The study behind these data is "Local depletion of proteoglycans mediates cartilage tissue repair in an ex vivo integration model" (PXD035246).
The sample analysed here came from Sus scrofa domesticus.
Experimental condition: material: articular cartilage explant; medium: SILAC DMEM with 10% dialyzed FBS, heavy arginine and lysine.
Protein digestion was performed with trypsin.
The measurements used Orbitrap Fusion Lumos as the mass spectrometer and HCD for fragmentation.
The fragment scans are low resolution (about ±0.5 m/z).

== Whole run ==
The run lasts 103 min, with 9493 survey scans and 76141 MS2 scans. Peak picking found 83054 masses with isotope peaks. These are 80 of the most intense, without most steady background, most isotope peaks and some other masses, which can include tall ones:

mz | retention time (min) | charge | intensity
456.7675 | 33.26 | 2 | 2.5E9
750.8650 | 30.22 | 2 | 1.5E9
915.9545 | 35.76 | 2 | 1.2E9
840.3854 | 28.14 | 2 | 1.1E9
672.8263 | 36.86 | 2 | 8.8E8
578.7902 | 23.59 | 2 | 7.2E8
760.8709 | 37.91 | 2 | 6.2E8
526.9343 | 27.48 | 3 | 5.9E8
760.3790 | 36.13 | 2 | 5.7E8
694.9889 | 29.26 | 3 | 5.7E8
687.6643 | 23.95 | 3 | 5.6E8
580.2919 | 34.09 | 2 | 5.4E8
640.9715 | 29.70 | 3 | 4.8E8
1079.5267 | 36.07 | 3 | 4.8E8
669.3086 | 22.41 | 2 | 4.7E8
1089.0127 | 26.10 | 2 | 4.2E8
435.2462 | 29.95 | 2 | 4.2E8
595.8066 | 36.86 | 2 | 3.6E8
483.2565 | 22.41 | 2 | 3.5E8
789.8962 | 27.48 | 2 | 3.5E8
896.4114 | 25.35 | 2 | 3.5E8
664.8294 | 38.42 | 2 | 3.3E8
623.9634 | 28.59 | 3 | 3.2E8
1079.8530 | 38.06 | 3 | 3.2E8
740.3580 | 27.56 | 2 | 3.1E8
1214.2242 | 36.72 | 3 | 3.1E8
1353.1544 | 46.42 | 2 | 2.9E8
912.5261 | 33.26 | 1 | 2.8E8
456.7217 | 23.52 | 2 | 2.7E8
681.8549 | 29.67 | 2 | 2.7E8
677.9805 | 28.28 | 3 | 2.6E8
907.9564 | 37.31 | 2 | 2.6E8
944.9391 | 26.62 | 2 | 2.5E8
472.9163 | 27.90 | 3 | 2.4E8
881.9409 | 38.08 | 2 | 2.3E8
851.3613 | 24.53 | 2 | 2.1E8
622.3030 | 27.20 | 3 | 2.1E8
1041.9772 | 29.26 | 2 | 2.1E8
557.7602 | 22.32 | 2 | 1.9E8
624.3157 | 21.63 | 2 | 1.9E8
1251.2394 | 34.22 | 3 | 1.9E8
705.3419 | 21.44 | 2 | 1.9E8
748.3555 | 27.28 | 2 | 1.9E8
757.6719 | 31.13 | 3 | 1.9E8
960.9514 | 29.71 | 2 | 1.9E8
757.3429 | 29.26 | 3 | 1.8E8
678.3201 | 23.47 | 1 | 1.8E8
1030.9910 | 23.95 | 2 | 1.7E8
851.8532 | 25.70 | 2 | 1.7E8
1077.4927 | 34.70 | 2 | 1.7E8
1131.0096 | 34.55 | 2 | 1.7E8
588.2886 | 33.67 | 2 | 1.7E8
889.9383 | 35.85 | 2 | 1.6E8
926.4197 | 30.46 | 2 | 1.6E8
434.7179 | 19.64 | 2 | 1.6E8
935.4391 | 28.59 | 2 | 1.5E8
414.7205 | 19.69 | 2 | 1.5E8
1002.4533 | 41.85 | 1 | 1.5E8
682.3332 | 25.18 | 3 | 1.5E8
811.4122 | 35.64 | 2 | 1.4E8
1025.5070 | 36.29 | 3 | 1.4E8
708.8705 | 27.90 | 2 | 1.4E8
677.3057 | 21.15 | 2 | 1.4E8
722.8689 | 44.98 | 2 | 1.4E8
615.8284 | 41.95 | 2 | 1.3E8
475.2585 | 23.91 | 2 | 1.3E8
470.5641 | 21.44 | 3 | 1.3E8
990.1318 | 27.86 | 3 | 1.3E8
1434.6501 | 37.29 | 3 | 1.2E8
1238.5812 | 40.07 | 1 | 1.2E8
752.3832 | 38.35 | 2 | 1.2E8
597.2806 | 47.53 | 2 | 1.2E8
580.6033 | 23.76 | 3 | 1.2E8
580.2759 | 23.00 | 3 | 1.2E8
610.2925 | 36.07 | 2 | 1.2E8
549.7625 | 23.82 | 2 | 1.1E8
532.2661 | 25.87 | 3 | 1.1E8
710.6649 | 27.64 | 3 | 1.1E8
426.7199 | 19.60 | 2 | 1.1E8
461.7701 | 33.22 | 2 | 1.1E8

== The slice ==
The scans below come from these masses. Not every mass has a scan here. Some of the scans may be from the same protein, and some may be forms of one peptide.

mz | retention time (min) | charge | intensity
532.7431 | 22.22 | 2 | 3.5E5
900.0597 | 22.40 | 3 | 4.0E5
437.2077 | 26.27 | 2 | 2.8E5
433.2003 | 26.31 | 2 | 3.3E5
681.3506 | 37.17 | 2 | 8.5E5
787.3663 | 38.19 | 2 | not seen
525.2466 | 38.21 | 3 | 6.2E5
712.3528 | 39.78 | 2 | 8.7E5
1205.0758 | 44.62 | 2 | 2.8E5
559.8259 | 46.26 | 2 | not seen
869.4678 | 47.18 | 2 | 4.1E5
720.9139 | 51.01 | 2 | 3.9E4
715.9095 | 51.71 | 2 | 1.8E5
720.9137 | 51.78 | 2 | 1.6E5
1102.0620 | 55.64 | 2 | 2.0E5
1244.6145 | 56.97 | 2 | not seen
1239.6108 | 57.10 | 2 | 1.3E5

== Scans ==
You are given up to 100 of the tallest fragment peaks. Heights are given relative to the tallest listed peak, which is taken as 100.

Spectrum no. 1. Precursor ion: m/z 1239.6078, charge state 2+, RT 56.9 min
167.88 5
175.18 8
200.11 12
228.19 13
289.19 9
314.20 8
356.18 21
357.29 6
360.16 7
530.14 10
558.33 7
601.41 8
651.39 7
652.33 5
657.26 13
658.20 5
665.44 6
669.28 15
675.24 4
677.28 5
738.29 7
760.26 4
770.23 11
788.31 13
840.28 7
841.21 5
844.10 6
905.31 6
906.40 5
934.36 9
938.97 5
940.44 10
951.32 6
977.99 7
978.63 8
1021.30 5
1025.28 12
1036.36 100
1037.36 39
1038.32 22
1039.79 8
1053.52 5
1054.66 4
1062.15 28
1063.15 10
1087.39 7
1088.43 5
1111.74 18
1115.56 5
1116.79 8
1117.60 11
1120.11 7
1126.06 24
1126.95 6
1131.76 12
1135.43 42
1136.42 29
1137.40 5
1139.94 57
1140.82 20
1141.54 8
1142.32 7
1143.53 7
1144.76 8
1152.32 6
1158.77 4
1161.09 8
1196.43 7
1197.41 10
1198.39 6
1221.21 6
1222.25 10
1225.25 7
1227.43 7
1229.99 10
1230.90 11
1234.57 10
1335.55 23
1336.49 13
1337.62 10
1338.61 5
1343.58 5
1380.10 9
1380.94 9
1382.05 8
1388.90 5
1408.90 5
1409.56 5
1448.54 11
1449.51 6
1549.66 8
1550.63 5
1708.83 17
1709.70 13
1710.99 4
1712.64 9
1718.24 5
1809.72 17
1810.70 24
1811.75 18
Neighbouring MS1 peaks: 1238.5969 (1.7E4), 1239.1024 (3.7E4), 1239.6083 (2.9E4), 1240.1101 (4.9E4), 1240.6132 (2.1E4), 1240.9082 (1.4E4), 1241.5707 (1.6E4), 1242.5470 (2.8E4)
Suggested sequence: NLQPDTPYTITVVPVYSEGDGGR
Estimated probability: 99%
Protein: Collagen alpha-1(XII) chain (COL12A1, A0A4X1UX90)
Peak annotations: y1 (175.18); a2 (200.11); b2 (228.19); y3 (289.19); b3 (356.18); b3+i (357.29); b6-H2O (651.39); b6 (669.28); y7 (677.28); a7 (738.29); y8 (840.28); y10 (1036.36); y10+i (1037.36); y20^2 (1062.15); a10 (1115.56); y21^2 (1126.06); y11 (1135.43); y11+i (1136.42); b10 (1143.53); b11-NH3 (1227.43); y12 (1234.57); y13 (1335.55); y13+i (1336.49); b12 (1343.58); y14 (1448.54); y14+i (1449.51); y15 (1549.66); y15+i (1550.63); y16 (1712.64); y17 (1809.72)

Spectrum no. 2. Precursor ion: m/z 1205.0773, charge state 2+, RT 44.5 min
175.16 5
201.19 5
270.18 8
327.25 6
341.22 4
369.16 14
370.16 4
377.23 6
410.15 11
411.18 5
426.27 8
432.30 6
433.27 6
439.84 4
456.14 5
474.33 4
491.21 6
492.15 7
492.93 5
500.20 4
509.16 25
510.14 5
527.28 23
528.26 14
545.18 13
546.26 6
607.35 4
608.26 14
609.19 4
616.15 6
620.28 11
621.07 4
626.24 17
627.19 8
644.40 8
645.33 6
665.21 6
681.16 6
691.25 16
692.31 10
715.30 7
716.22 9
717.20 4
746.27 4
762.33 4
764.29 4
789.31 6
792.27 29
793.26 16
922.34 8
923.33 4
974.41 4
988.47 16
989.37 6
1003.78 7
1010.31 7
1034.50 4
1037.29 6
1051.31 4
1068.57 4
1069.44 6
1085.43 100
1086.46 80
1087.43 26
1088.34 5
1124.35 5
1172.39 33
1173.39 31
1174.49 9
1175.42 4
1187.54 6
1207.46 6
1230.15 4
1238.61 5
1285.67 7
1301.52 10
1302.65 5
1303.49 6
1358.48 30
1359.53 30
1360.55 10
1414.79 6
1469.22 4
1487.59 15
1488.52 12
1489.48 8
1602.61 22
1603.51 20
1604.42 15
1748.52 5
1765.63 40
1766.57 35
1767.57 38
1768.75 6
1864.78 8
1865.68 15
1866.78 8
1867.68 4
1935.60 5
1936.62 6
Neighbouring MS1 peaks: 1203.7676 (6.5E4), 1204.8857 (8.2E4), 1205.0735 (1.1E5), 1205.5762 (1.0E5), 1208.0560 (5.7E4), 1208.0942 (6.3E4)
Suggested sequence: TVSVSAVYDEGESPPVTAQDTTR
Estimated probability: 99%
Protein: Collagen alpha-1(XII) chain (COL12A1, A0A4X1UX90)
Peak annotations: b3-H2O (270.18); b4-H2O (369.16); b4-H2O+i (370.16); y3 (377.23); b5-H2O (456.14); y4 (492.15); b6-H2O (527.28); b6 (545.18); b6+i (546.26); y5 (620.28); b7-H2O (626.24); b7-H2O+i (627.19); b7 (644.40); y6 (691.25); b8-H2O (789.31); y7 (792.27); y7+i (793.26); b9 (922.34); b9+i (923.33); y9 (988.47); y9+i (989.37); b10 (1051.31); y10 (1085.43); y10+i (1086.46); y11 (1172.39); y12 (1301.52); y12+i (1302.65); y13 (1358.48); y13+i (1359.53); y14 (1487.59); y14+i (1488.52); y15 (1602.61); y15+i (1603.51); y16 (1765.63); y16+i (1766.57); y17 (1864.78)

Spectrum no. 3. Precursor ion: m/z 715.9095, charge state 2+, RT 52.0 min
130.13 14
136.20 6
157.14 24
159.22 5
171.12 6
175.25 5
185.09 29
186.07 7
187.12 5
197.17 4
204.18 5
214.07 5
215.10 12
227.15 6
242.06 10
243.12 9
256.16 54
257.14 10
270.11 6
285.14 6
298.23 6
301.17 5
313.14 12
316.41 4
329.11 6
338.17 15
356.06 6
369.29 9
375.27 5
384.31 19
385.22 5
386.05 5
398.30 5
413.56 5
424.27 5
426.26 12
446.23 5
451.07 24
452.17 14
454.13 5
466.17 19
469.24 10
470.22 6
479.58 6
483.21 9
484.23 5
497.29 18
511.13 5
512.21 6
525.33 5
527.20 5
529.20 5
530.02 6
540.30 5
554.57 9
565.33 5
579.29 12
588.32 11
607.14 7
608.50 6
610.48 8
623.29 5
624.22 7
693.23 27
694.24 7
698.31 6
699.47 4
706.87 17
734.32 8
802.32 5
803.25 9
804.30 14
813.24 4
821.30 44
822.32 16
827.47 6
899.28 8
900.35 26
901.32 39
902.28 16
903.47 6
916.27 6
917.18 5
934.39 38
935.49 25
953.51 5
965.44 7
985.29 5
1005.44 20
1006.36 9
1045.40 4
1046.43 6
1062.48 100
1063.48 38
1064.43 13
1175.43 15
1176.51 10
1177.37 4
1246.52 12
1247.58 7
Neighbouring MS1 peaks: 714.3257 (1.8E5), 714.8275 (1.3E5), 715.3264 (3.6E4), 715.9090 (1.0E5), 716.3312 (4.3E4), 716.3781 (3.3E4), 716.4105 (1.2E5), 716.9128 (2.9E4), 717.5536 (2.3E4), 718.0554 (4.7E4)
Suggested sequence: ALALGALQNIQYR
Estimated probability: 99%
Protein: Collagen alpha-1(XII) chain (COL12A1, A0A4X1UX90)
Peak annotations: a2 (157.14); b2 (185.09); b3 (256.16); y2 (338.17); b4 (369.29); b5 (426.26); y3 (466.17); a6 (469.24); b6 (497.29); y4 (579.29); y10^2 (588.32); y5 (693.23); y5+i (694.24); parent-H2O^2 (706.87); y6-NH3 (804.30); y6 (821.30); y6+i (822.32); y7 (934.39); y7+i (935.49); b10 (965.44); y8 (1005.44); y8+i (1006.36); y9-NH3 (1045.40); y9 (1062.48); y9+i (1063.48); y10 (1175.43); y10+i (1176.51); y11 (1246.52); y11+i (1247.58)

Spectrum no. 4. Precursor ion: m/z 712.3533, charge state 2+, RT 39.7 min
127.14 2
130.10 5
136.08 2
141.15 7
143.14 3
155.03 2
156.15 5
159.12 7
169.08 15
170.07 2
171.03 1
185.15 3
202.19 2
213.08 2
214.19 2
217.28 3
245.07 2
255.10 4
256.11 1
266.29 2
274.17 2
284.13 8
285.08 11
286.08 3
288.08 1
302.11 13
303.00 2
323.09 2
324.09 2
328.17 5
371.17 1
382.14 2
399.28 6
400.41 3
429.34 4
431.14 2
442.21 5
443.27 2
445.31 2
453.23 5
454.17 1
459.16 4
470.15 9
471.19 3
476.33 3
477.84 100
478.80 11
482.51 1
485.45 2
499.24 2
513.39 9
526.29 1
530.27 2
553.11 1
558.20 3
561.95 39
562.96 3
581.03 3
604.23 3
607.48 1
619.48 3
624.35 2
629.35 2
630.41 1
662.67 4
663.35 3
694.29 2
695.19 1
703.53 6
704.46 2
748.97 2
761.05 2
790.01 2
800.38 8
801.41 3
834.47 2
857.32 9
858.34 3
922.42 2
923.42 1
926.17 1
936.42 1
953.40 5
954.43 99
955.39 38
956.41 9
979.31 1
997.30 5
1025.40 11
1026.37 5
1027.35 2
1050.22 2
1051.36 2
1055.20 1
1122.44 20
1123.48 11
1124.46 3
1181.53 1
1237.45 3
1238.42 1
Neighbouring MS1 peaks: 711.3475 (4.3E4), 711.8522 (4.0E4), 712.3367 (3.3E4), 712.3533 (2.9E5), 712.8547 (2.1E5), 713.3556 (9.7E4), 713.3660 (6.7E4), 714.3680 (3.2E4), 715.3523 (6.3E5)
Suggested sequence: WDPAPGPVQQYR[+10.0083]
Estimated probability: 99%
Protein: Collagen alpha-1(XII) chain (COL12A1, A0A4X1UX90)
Peak annotations: y1 (185.15); b2-H2O (284.13); b2-NH3 (285.08); b2 (302.11); b3 (399.28); y7^2 (429.34); a4 (442.21); y3-NH3 (459.16); b4 (470.15); b4+i (471.19); y3 (476.33); y8^2 (477.84); y9^2 (513.39); y10^2 (561.95); y4 (604.23); y11^2 (619.48); y6 (800.38); y6+i (801.41); y7 (857.32); y7+i (858.34); y8 (954.43); y8+i (955.39); y9 (1025.40); y9+i (1026.37); y10 (1122.44); y10+i (1123.48); y11 (1237.45); y11+i (1238.42)

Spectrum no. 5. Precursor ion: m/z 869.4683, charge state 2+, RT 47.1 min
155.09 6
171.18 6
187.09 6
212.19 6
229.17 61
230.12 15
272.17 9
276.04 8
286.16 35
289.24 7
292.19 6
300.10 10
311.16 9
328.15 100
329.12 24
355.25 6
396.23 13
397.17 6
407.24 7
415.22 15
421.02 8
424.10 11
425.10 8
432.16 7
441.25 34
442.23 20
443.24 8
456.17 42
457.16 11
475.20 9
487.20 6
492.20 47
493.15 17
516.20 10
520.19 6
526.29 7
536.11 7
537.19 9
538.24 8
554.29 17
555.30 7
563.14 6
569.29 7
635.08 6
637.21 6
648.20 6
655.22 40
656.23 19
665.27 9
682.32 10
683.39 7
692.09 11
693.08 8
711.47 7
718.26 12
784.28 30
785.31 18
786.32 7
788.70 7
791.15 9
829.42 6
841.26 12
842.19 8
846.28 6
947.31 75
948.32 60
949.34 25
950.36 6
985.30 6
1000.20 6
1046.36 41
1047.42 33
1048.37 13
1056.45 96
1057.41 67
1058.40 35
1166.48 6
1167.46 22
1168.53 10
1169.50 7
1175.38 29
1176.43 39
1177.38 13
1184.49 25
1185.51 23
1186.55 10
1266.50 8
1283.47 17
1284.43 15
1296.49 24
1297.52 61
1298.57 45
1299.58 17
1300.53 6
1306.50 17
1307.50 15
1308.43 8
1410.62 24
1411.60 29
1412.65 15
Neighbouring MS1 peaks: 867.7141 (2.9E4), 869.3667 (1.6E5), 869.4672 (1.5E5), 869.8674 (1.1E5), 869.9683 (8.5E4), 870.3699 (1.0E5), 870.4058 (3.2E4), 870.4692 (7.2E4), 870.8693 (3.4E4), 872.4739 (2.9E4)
Suggested sequence: NNVILQPLQSDTPYK[+8.0142]
Estimated probability: 99%
Protein: Collagen alpha-1(XII) chain (COL12A1, A0A4X1UX90)
Peak annotations: y1 (155.09); b2 (229.17); a3 or y2-H2O (300.10); b3-NH3 (311.16); b3 (328.15); y3 (415.22); b4-NH3 (424.10); b4 (441.25); y4 (516.20); a5 (526.29); b5-H2O (536.11); b5-NH3 (537.19); b5 (554.29); b5+i (555.30); b6-NH3 (665.27); b6 (682.32); y6 (718.26); y7-NH3 (829.42); y7 (846.28); y9 (1056.45); y9+i (1057.41); y10-H2O (1166.48); y10-NH3 (1167.46); y10-NH3+i (1168.53); y10 (1184.49); y10+i (1185.51); y11 (1297.52); y11+i (1298.57); b12-NH3 (1306.50); b12-NH3+i (1307.50); y12 (1410.62)

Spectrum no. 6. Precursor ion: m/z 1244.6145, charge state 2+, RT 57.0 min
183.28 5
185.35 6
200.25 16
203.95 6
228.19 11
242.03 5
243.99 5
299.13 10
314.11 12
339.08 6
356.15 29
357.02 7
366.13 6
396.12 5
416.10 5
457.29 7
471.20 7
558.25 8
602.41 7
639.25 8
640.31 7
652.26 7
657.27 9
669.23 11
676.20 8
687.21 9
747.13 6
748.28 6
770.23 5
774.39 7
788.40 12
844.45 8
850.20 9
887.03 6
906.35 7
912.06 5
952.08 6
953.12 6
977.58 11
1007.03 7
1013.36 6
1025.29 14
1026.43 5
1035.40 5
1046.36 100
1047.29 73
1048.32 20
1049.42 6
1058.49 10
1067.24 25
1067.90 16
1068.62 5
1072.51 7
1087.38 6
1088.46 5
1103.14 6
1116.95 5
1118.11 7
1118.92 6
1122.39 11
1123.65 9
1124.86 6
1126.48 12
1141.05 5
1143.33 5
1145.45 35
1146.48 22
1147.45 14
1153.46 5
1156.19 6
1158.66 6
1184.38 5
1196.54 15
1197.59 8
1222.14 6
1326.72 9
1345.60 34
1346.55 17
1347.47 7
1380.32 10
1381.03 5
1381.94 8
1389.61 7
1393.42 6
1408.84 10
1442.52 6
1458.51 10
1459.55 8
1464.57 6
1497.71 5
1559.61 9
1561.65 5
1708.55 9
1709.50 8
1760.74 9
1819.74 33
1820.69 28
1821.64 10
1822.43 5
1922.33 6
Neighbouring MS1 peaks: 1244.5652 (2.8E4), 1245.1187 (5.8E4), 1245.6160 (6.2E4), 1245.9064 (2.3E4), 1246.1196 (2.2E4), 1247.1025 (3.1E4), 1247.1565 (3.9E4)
Against scan 1, the neutral mass is about 10.01 Da heavier. Shared peaks include scan 1's b2, b3 and b6. Moved by the same mass: that scan's y3 to 299.13, y7 to 687.21, y8 to 850.20, y10 to 1046.36, y11 to 1145.45.
Suggested sequence: NLQPDTPYTITVVPVYSEGDGGR[+10.0083]
Estimated probability: 99%
Protein: Collagen alpha-1(XII) chain (COL12A1, A0A4X1UX90)
Peak annotations: b2 (228.19); y2 (242.03); y3 (299.13); b3-NH3 (339.08); b3 (356.15); b3+i (357.02); y4-H2O (396.12); y5 (471.20); b6-NH3 (652.26); b6 (669.23); y7 (687.21); b7-H2O (748.28); y8 (850.20); b9-NH3 (1013.36); y10 (1046.36); y10+i (1047.29); y20^2 (1067.24); b10-NH3 (1126.48); y11 (1145.45); y11+i (1146.48); y13 (1345.60); y13+i (1346.55); y15 (1559.61); y17 (1819.74); y17+i (1820.69)

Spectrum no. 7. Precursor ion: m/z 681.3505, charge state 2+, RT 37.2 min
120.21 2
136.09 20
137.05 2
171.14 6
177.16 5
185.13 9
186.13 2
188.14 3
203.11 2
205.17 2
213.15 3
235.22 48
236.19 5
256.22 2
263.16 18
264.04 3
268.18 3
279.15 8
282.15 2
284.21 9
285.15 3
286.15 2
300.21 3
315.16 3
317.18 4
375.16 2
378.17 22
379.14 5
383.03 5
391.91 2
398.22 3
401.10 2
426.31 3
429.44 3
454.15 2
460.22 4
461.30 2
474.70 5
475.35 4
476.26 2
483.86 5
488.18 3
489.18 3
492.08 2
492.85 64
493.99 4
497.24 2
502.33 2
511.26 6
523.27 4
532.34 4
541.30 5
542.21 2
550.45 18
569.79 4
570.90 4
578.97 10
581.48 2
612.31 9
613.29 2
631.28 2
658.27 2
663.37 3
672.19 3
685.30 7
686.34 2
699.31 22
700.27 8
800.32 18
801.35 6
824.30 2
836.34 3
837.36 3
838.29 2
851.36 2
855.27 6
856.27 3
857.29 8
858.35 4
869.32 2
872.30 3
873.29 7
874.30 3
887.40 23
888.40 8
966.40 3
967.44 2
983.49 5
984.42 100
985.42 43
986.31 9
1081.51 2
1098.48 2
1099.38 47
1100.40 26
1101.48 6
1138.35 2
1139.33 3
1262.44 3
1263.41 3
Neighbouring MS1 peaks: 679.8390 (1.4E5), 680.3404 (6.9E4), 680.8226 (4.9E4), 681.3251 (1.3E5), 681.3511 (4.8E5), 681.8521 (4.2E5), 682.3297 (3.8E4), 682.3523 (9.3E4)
Suggested sequence: VYDPSTSTLNVR[+10.0083]
Estimated probability: 99%
Protein: Collagen alpha-1(XII) chain (COL12A1, A0A4X1UX90)
Peak annotations: Y immonium (136.09); y1 (185.13); a2 (235.22); b2 (263.16); y2 (284.21); b3 (378.17); b3+i (379.14); y3 (398.22); b4 (475.35); b4+i (476.26); y9^2 (492.85); y4 (511.26); y10^2 (550.45); y5 (612.31); y5+i (613.29); b6 (663.37); y6 (699.31); y6+i (700.27); y7 (800.32); y7+i (801.35); b8 (851.36); y8-H2O (869.32); y8 (887.40); y8+i (888.40); y9-H2O (966.40); y9 (984.42); y9+i (985.42); y10 (1099.38); y10+i (1100.40); y11 (1262.44); y11+i (1263.41)

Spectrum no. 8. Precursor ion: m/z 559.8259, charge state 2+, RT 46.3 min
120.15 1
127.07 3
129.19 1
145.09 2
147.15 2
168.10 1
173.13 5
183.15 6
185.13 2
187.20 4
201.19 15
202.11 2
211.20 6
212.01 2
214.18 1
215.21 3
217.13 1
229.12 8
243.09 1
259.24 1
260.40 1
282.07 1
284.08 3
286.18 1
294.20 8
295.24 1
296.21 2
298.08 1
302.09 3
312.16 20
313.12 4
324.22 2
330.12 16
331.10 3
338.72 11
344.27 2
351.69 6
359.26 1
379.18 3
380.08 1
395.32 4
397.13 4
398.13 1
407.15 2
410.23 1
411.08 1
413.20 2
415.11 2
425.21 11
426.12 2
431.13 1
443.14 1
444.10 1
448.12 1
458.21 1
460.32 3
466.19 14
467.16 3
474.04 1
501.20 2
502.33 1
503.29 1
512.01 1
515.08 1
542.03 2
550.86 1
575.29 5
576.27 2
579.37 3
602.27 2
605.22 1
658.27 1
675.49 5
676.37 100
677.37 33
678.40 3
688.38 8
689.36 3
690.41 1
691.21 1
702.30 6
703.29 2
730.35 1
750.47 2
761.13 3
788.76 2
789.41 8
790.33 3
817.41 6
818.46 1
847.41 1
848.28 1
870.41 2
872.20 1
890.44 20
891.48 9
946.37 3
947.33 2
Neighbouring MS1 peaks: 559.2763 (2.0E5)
Suggested sequence: EVTLPLPSPR[+10.0083]
Estimated probability: 99%
Protein: Collagen alpha-1(XII) chain (COL12A1, A0A4X1UX90)
Peak annotations: a2 (201.19); b2-H2O (211.20); b2 (229.12); a3 (302.09); b3-H2O (312.16); b3 (330.12); y6^2 (338.72); y7^2 (395.32); b4-H2O (425.21); b4-H2O+i (426.12); y4 (466.19); y4+i (467.16); y5 (579.37); y6 (676.37); y6+i (677.37); y7 (789.41); y7+i (790.33); y8 (890.44); y8+i (891.48)

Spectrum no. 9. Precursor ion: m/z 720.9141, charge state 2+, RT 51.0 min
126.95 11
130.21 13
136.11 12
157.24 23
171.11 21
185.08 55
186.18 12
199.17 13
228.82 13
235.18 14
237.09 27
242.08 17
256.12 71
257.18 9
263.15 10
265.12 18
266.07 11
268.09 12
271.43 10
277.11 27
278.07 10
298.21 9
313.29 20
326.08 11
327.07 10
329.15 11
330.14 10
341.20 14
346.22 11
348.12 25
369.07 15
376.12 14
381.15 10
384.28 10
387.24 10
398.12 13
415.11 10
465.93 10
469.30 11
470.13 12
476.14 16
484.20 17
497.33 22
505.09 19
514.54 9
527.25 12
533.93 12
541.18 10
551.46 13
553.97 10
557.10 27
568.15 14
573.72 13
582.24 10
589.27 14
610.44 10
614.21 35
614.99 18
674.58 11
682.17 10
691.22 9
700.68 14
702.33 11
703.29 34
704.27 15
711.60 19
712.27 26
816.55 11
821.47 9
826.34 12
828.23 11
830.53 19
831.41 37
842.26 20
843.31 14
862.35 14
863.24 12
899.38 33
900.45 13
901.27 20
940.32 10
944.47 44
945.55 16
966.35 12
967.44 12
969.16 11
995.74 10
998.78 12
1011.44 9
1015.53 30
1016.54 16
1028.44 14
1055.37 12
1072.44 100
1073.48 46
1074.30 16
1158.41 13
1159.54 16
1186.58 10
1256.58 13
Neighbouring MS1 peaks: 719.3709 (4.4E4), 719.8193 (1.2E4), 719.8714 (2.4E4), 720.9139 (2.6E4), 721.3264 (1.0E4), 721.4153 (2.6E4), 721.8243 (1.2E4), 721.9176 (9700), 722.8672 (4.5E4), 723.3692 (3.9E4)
Relative to scan 3, this peptide measures about 10.01 Da heavier. The peaks in common include that scan's b3, b4 and b6. Shifted by that mass: that scan's y2 to 348.12, y3 to 476.14, y4 to 589.27, y5 to 703.29, y6 to 831.41.
Suggested sequence: ALALGALQNIQYR[+10.0083]
Estimated probability: 99%
Protein: Collagen alpha-1(XII) chain (COL12A1, A0A4X1UX90)
Peak annotations: Y immonium (136.11); y1 or b2 (185.08); b3 (256.12); a4 (341.20); y2 (348.12); b4 (369.07); y3 (476.14); b6 (497.33); y4 (589.27); b7 (610.44); y5 (703.29); y5+i (704.27); y6 (831.41); y7 (944.47); y7+i (945.55); y8 (1015.53); y8+i (1016.54); y9 (1072.44); y9+i (1073.48); y11 or b12 (1256.58)

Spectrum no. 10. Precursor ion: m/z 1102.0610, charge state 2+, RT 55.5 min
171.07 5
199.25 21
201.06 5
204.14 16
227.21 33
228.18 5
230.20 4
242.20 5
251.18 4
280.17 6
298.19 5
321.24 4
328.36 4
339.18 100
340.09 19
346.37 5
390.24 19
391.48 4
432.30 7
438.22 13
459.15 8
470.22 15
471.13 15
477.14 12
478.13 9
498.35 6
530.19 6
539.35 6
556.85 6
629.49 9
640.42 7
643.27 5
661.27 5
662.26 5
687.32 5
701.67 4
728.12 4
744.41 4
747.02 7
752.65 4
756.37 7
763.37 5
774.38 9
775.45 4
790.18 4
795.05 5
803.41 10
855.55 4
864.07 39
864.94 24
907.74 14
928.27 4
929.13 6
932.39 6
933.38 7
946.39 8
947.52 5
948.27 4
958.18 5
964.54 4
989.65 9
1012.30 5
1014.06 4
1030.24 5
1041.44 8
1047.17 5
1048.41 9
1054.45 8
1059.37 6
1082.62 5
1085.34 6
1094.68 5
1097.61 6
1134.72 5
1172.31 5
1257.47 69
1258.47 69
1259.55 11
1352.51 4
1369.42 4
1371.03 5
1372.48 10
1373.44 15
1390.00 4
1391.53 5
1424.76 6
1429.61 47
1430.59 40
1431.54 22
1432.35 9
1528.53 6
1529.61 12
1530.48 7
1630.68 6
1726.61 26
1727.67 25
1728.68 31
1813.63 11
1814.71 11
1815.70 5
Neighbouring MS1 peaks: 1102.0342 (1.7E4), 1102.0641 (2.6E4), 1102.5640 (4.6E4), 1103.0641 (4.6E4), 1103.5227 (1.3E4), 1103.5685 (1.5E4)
Suggested sequence: IIYSPTVGDPIDEYTTVPGR[+10.0083]
Estimated probability: 99%
Protein: Collagen alpha-1(XII) chain (COL12A1, A0A4X1UX90)
Peak annotations: a2 (199.25); b2 (227.21); y2 (242.20); y3-H2O (321.24); y3 (339.18); b3 (390.24); y4 (438.22); b4-H2O (459.15); b4 (477.14); y5 (539.35); y11^2 (629.49); y6 (640.42); b7-H2O (756.37); b7 (774.38); b7+i (775.45); y7 (803.41); y16^2 (864.07); y17^2 (907.74); b9-H2O (928.27); y8 (932.39); b9 (946.39); b9+i (947.52); y11 (1257.47); y12 (1372.48); y13 (1429.61); y13+i (1430.59); y16 (1726.61); y16+i (1727.67); y17 (1813.63); y17+i (1814.71)

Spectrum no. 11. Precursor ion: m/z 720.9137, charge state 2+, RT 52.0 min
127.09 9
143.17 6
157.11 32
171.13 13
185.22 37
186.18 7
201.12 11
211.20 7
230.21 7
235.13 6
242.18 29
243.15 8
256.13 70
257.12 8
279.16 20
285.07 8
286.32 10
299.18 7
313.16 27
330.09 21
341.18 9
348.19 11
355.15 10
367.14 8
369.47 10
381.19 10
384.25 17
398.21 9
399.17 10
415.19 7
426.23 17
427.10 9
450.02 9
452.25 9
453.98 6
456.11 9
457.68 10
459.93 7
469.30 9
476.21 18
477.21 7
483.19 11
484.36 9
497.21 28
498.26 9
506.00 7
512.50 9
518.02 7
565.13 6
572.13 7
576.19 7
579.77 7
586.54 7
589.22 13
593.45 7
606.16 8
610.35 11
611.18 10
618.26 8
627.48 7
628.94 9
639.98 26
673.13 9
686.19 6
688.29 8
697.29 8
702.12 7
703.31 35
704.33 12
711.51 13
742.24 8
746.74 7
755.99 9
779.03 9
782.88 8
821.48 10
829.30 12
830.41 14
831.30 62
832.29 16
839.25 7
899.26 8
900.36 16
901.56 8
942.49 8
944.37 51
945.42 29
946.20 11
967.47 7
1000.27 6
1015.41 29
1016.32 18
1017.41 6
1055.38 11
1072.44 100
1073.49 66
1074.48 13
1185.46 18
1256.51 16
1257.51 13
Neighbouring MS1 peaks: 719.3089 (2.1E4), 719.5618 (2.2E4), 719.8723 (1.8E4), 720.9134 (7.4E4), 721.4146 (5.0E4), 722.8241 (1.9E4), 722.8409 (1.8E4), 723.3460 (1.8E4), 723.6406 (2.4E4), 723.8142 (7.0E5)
Same precursor as scan 9. The peaks in common include that scan's y2, y3, y4, y5, y6, y7, y8 and y9.
Suggested sequence: ALALGALQNIQYR[+10.0083]
Estimated probability: 99%
Protein: Collagen alpha-1(XII) chain (COL12A1, A0A4X1UX90)
Peak annotations: a2 (157.11); y1 or b2 (185.22); b3 (256.13); y2-H2O (330.09); a4 (341.18); y2 (348.19); a5 (398.21); b5 (426.23); y3 (476.21); y3+i (477.21); b6 (497.21); b6+i (498.26); y4-NH3 (572.13); y4 (589.22); b7 (610.35); y11^2 (628.94); y5-NH3 (686.19); y5 (703.31); y5+i (704.33); y6 (831.30); y6+i (832.29); y7 (944.37); y7+i (945.42); y8 (1015.41); y8+i (1016.32); y9 (1072.44); y9+i (1073.49); y10 (1185.46); y11 or b12 (1256.51)

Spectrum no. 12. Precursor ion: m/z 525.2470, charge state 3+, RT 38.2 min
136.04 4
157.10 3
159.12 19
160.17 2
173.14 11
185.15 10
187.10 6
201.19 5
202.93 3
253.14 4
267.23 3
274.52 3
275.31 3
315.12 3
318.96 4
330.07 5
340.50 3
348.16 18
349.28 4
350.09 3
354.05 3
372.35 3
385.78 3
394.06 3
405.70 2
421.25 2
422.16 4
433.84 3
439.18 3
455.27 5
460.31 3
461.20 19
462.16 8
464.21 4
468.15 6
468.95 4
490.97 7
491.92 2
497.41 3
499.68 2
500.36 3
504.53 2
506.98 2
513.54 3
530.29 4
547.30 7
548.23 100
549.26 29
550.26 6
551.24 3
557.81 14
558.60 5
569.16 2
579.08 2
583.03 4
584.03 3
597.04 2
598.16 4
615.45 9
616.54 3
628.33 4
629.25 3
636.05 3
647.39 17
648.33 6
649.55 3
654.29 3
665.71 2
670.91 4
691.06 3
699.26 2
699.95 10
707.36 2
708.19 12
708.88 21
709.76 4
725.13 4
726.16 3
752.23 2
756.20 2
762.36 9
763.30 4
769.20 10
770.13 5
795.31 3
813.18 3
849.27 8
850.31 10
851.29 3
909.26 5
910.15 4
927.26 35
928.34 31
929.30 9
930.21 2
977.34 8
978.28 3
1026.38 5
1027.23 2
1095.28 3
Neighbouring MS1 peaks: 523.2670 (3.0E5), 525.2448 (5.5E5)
Suggested sequence: GTWDHGASDVSLYR[+10.0083]
Estimated probability: 99%
Protein: Collagen alpha-1(XII) chain (COL12A1, A0A4X1UX90)
Peak annotations: Y immonium (136.04); b3^2 (173.14); y1 (185.15); y2 (348.16); y3 (461.20); y3+i (462.16); y4 (548.23); y4+i (549.26); y11^2 (615.45); y5 (647.39); y5+i (648.33); b6 (654.29); y12^2 (708.19); y6 (762.36); y6+i (763.30); y7 (849.27); b9 (927.26); y9 (977.34); y9+i (978.28); b10 (1026.38); b10+i (1027.23)

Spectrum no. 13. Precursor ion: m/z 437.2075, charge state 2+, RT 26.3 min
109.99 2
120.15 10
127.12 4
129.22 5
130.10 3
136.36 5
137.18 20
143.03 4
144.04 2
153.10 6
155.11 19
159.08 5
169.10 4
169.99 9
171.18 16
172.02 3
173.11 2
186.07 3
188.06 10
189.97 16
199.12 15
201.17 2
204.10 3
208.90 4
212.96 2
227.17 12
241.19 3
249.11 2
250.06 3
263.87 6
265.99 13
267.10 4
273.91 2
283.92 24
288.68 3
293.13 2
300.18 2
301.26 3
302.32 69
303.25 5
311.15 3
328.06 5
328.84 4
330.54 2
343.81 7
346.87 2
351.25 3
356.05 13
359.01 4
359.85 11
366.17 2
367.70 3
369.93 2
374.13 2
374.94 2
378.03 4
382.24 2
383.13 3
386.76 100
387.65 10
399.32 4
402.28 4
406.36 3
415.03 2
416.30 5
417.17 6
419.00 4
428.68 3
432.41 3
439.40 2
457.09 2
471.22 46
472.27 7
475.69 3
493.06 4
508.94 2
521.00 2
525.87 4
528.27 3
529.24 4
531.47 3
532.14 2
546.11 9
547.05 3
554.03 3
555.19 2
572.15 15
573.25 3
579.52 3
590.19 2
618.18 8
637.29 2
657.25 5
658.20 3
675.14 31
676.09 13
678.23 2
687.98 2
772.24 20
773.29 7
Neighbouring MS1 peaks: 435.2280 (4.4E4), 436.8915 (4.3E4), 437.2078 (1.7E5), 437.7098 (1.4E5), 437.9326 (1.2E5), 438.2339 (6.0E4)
Suggested sequence: TPEEDFK[+8.0142]
Estimated probability: 99%
Protein: Collagen alpha-1(XII) chain (COL12A1, A0A4X1UX90)
Peak annotations: F immonium (120.15); y1-H2O (137.18); y1 (155.11); a2 (171.18); b2 (199.12); a3 (300.18); y2 (302.32); b3 (328.06); y6^2 (386.76); y3 (417.17); b4 (457.09); y4 (546.11); y4+i (547.05); b5 (572.15); b5+i (573.25); y5-H2O (657.25); y5 (675.14); y5+i (676.09); y6 (772.24); y6+i (773.29)

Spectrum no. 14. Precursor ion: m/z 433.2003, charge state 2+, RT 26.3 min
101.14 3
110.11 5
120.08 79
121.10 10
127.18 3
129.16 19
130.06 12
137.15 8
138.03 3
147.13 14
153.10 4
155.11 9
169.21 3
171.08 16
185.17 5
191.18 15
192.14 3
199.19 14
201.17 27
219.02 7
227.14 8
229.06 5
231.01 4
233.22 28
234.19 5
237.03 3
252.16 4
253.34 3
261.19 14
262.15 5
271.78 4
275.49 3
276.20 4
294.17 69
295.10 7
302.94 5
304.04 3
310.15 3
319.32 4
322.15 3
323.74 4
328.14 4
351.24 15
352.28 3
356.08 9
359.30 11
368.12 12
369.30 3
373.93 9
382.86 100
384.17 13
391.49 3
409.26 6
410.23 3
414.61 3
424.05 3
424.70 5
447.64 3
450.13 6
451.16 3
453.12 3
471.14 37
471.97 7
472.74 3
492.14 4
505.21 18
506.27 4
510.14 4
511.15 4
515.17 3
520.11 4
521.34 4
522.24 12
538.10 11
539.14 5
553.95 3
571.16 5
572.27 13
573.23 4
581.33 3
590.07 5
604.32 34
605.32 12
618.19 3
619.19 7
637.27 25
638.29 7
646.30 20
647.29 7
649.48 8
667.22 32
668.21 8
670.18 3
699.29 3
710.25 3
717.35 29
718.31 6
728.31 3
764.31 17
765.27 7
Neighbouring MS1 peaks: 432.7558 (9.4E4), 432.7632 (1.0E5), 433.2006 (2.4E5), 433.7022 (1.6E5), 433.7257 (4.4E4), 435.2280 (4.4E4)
Against scan 13, this peptide measures about 8.01 Da lighter. Recurring here: scan 13's b2, b3 and b5. Moved by the same mass: that scan's y1 to 147.13, y2 to 294.17, y3 to 409.26, y5 to 667.22, y6 to 764.31.
Suggested sequence: TPEEDFK
Estimated probability: 99%
Protein: Collagen alpha-1(XII) chain (COL12A1, A0A4X1UX90)
Peak annotations: F immonium (120.08); y1-H2O (129.16); y1 (147.13); a2 (171.08); b2 (199.19); y2-H2O (276.20); y2 (294.17); b3-H2O (310.15); b3 (328.14); y6^2 (382.86); y3 (409.26); b5 (572.27); b5+i (573.23); y5 (667.22); y5+i (668.21); y6 (764.31); y6+i (765.27)

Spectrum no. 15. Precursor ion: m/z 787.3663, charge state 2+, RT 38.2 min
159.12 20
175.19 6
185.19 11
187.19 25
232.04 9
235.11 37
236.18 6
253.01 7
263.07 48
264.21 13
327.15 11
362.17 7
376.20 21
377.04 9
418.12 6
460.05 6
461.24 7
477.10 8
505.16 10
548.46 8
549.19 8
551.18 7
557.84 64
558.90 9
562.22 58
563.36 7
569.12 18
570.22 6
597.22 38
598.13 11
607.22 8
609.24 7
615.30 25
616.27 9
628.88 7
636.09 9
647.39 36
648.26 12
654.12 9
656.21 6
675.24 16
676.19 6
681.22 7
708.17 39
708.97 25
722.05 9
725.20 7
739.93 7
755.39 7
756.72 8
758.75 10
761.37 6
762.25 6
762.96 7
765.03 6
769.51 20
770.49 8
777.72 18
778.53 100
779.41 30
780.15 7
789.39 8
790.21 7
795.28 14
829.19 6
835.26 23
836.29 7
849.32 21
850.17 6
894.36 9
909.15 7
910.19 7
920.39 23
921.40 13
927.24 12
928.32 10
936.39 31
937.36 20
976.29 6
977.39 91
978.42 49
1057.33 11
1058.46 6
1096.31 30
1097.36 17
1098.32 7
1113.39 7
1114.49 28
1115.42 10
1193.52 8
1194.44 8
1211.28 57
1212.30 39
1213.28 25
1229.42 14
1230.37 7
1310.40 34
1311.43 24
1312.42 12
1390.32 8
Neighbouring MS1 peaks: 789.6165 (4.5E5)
The same neutral mass as scan 12, in a different charge state and at about the same time. The peaks in common include scan 12's b9, y1, y3, y5, y7, y9, y11^2 and y12^2.
Suggested sequence: GTWDHGASDVSLYR[+10.0083]
Estimated probability: 99%
Protein: Collagen alpha-1(XII) chain (COL12A1, A0A4X1UX90)
Peak annotations: y1 (185.19); b3-H2O (327.15); b4 (460.05); y3 (461.24); y10^2 (557.84); a5 (569.12); b5 (597.22); b5+i (598.13); y11^2 (615.30); y5 (647.39); y5+i (648.26); b6 (654.12); y12^2 (708.17); b7 (725.20); y13^2 (758.75); parent-H2O^2 (778.53); y7 (849.32); y7+i (850.17); y8 (920.39); y8+i (921.40); b9 (927.24); y9 (977.39); y9+i (978.42); b11 (1113.39); y10 (1114.49); y10+i (1115.42); y11 (1229.42); y11+i (1230.37)

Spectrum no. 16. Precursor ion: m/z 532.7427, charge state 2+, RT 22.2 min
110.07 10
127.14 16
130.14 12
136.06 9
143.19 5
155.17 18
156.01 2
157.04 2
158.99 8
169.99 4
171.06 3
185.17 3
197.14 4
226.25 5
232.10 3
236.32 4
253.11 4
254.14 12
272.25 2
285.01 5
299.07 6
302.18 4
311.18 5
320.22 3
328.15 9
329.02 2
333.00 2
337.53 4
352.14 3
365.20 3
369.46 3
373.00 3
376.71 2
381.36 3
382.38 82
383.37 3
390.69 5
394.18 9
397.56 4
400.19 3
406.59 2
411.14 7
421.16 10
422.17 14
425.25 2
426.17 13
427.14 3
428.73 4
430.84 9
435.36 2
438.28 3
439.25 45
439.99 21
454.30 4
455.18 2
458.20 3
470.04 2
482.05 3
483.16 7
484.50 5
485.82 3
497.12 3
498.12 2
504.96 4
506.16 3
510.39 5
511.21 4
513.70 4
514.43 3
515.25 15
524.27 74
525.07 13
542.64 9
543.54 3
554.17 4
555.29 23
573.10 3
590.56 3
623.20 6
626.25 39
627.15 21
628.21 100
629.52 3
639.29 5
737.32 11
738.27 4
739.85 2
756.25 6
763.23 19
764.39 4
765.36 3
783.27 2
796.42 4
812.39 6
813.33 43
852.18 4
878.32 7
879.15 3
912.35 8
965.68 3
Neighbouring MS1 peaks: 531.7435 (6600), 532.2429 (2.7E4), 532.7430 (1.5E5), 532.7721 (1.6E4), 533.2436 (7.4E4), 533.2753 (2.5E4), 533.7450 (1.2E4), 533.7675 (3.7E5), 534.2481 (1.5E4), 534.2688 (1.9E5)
Suggested sequence: WDHAEGSPR[+10.0083]
Estimated probability: 99%
Protein: Collagen alpha-1(XII) chain (COL12A1, A0A4X1UX90)
Peak annotations: H immonium (110.07); y1 (185.17); b2 (302.18); y3-NH3 (352.14); y7^2 (382.38); a3 (411.14); b3-H2O (421.16); y4 (426.17); y4+i (427.14); y8-H2O^2 (430.84); b3 (439.25); y8^2 (439.99); y5 (555.29); y6 (626.25); y6+i (627.15); b5 (639.29); y7 (763.23); y7+i (764.39); b7 (783.27); y8 (878.32); y8+i (879.15)

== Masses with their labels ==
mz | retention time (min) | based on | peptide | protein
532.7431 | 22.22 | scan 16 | WDHAEGSPR[+10.0083] | COL12A1
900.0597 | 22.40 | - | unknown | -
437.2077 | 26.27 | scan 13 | TPEEDFK[+8.0142] | COL12A1
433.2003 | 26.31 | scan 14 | TPEEDFK | COL12A1
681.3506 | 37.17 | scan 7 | VYDPSTSTLNVR[+10.0083] | COL12A1
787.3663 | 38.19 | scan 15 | GTWDHGASDVSLYR[+10.0083] | COL12A1
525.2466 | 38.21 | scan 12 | GTWDHGASDVSLYR[+10.0083] | COL12A1
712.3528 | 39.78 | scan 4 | WDPAPGPVQQYR[+10.0083] | COL12A1
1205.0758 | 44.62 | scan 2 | TVSVSAVYDEGESPPVTAQDTTR | COL12A1
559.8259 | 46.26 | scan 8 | EVTLPLPSPR[+10.0083] | COL12A1
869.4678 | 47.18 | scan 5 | NNVILQPLQSDTPYK[+8.0142] | COL12A1
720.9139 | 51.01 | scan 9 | ALALGALQNIQYR[+10.0083] | COL12A1
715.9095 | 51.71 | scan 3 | ALALGALQNIQYR | COL12A1
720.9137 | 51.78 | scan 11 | ALALGALQNIQYR[+10.0083] | COL12A1
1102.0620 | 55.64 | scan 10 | IIYSPTVGDPIDEYTTVPGR[+10.0083] | COL12A1
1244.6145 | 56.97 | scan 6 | NLQPDTPYTITVVPVYSEGDGGR[+10.0083] | COL12A1
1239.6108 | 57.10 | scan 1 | NLQPDTPYTITVVPVYSEGDGGR | COL12A1

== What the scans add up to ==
- Scans 1, 2, 3, 4, 5, 6, 7, 8, 9, 10, 11, 12, 13, 14, 15 and 16: 11 peptides of Collagen alpha-1(XII) chain (COL12A1, A0A4X1UX90). These scans cover residues 1562-1571, 1603-1609, 1632-1654, 1674-1687, 1855-1875, 1904-1926, 1956-1967, 2059-2078, 2080-2094 and 2387-2399 of its 3120 residues.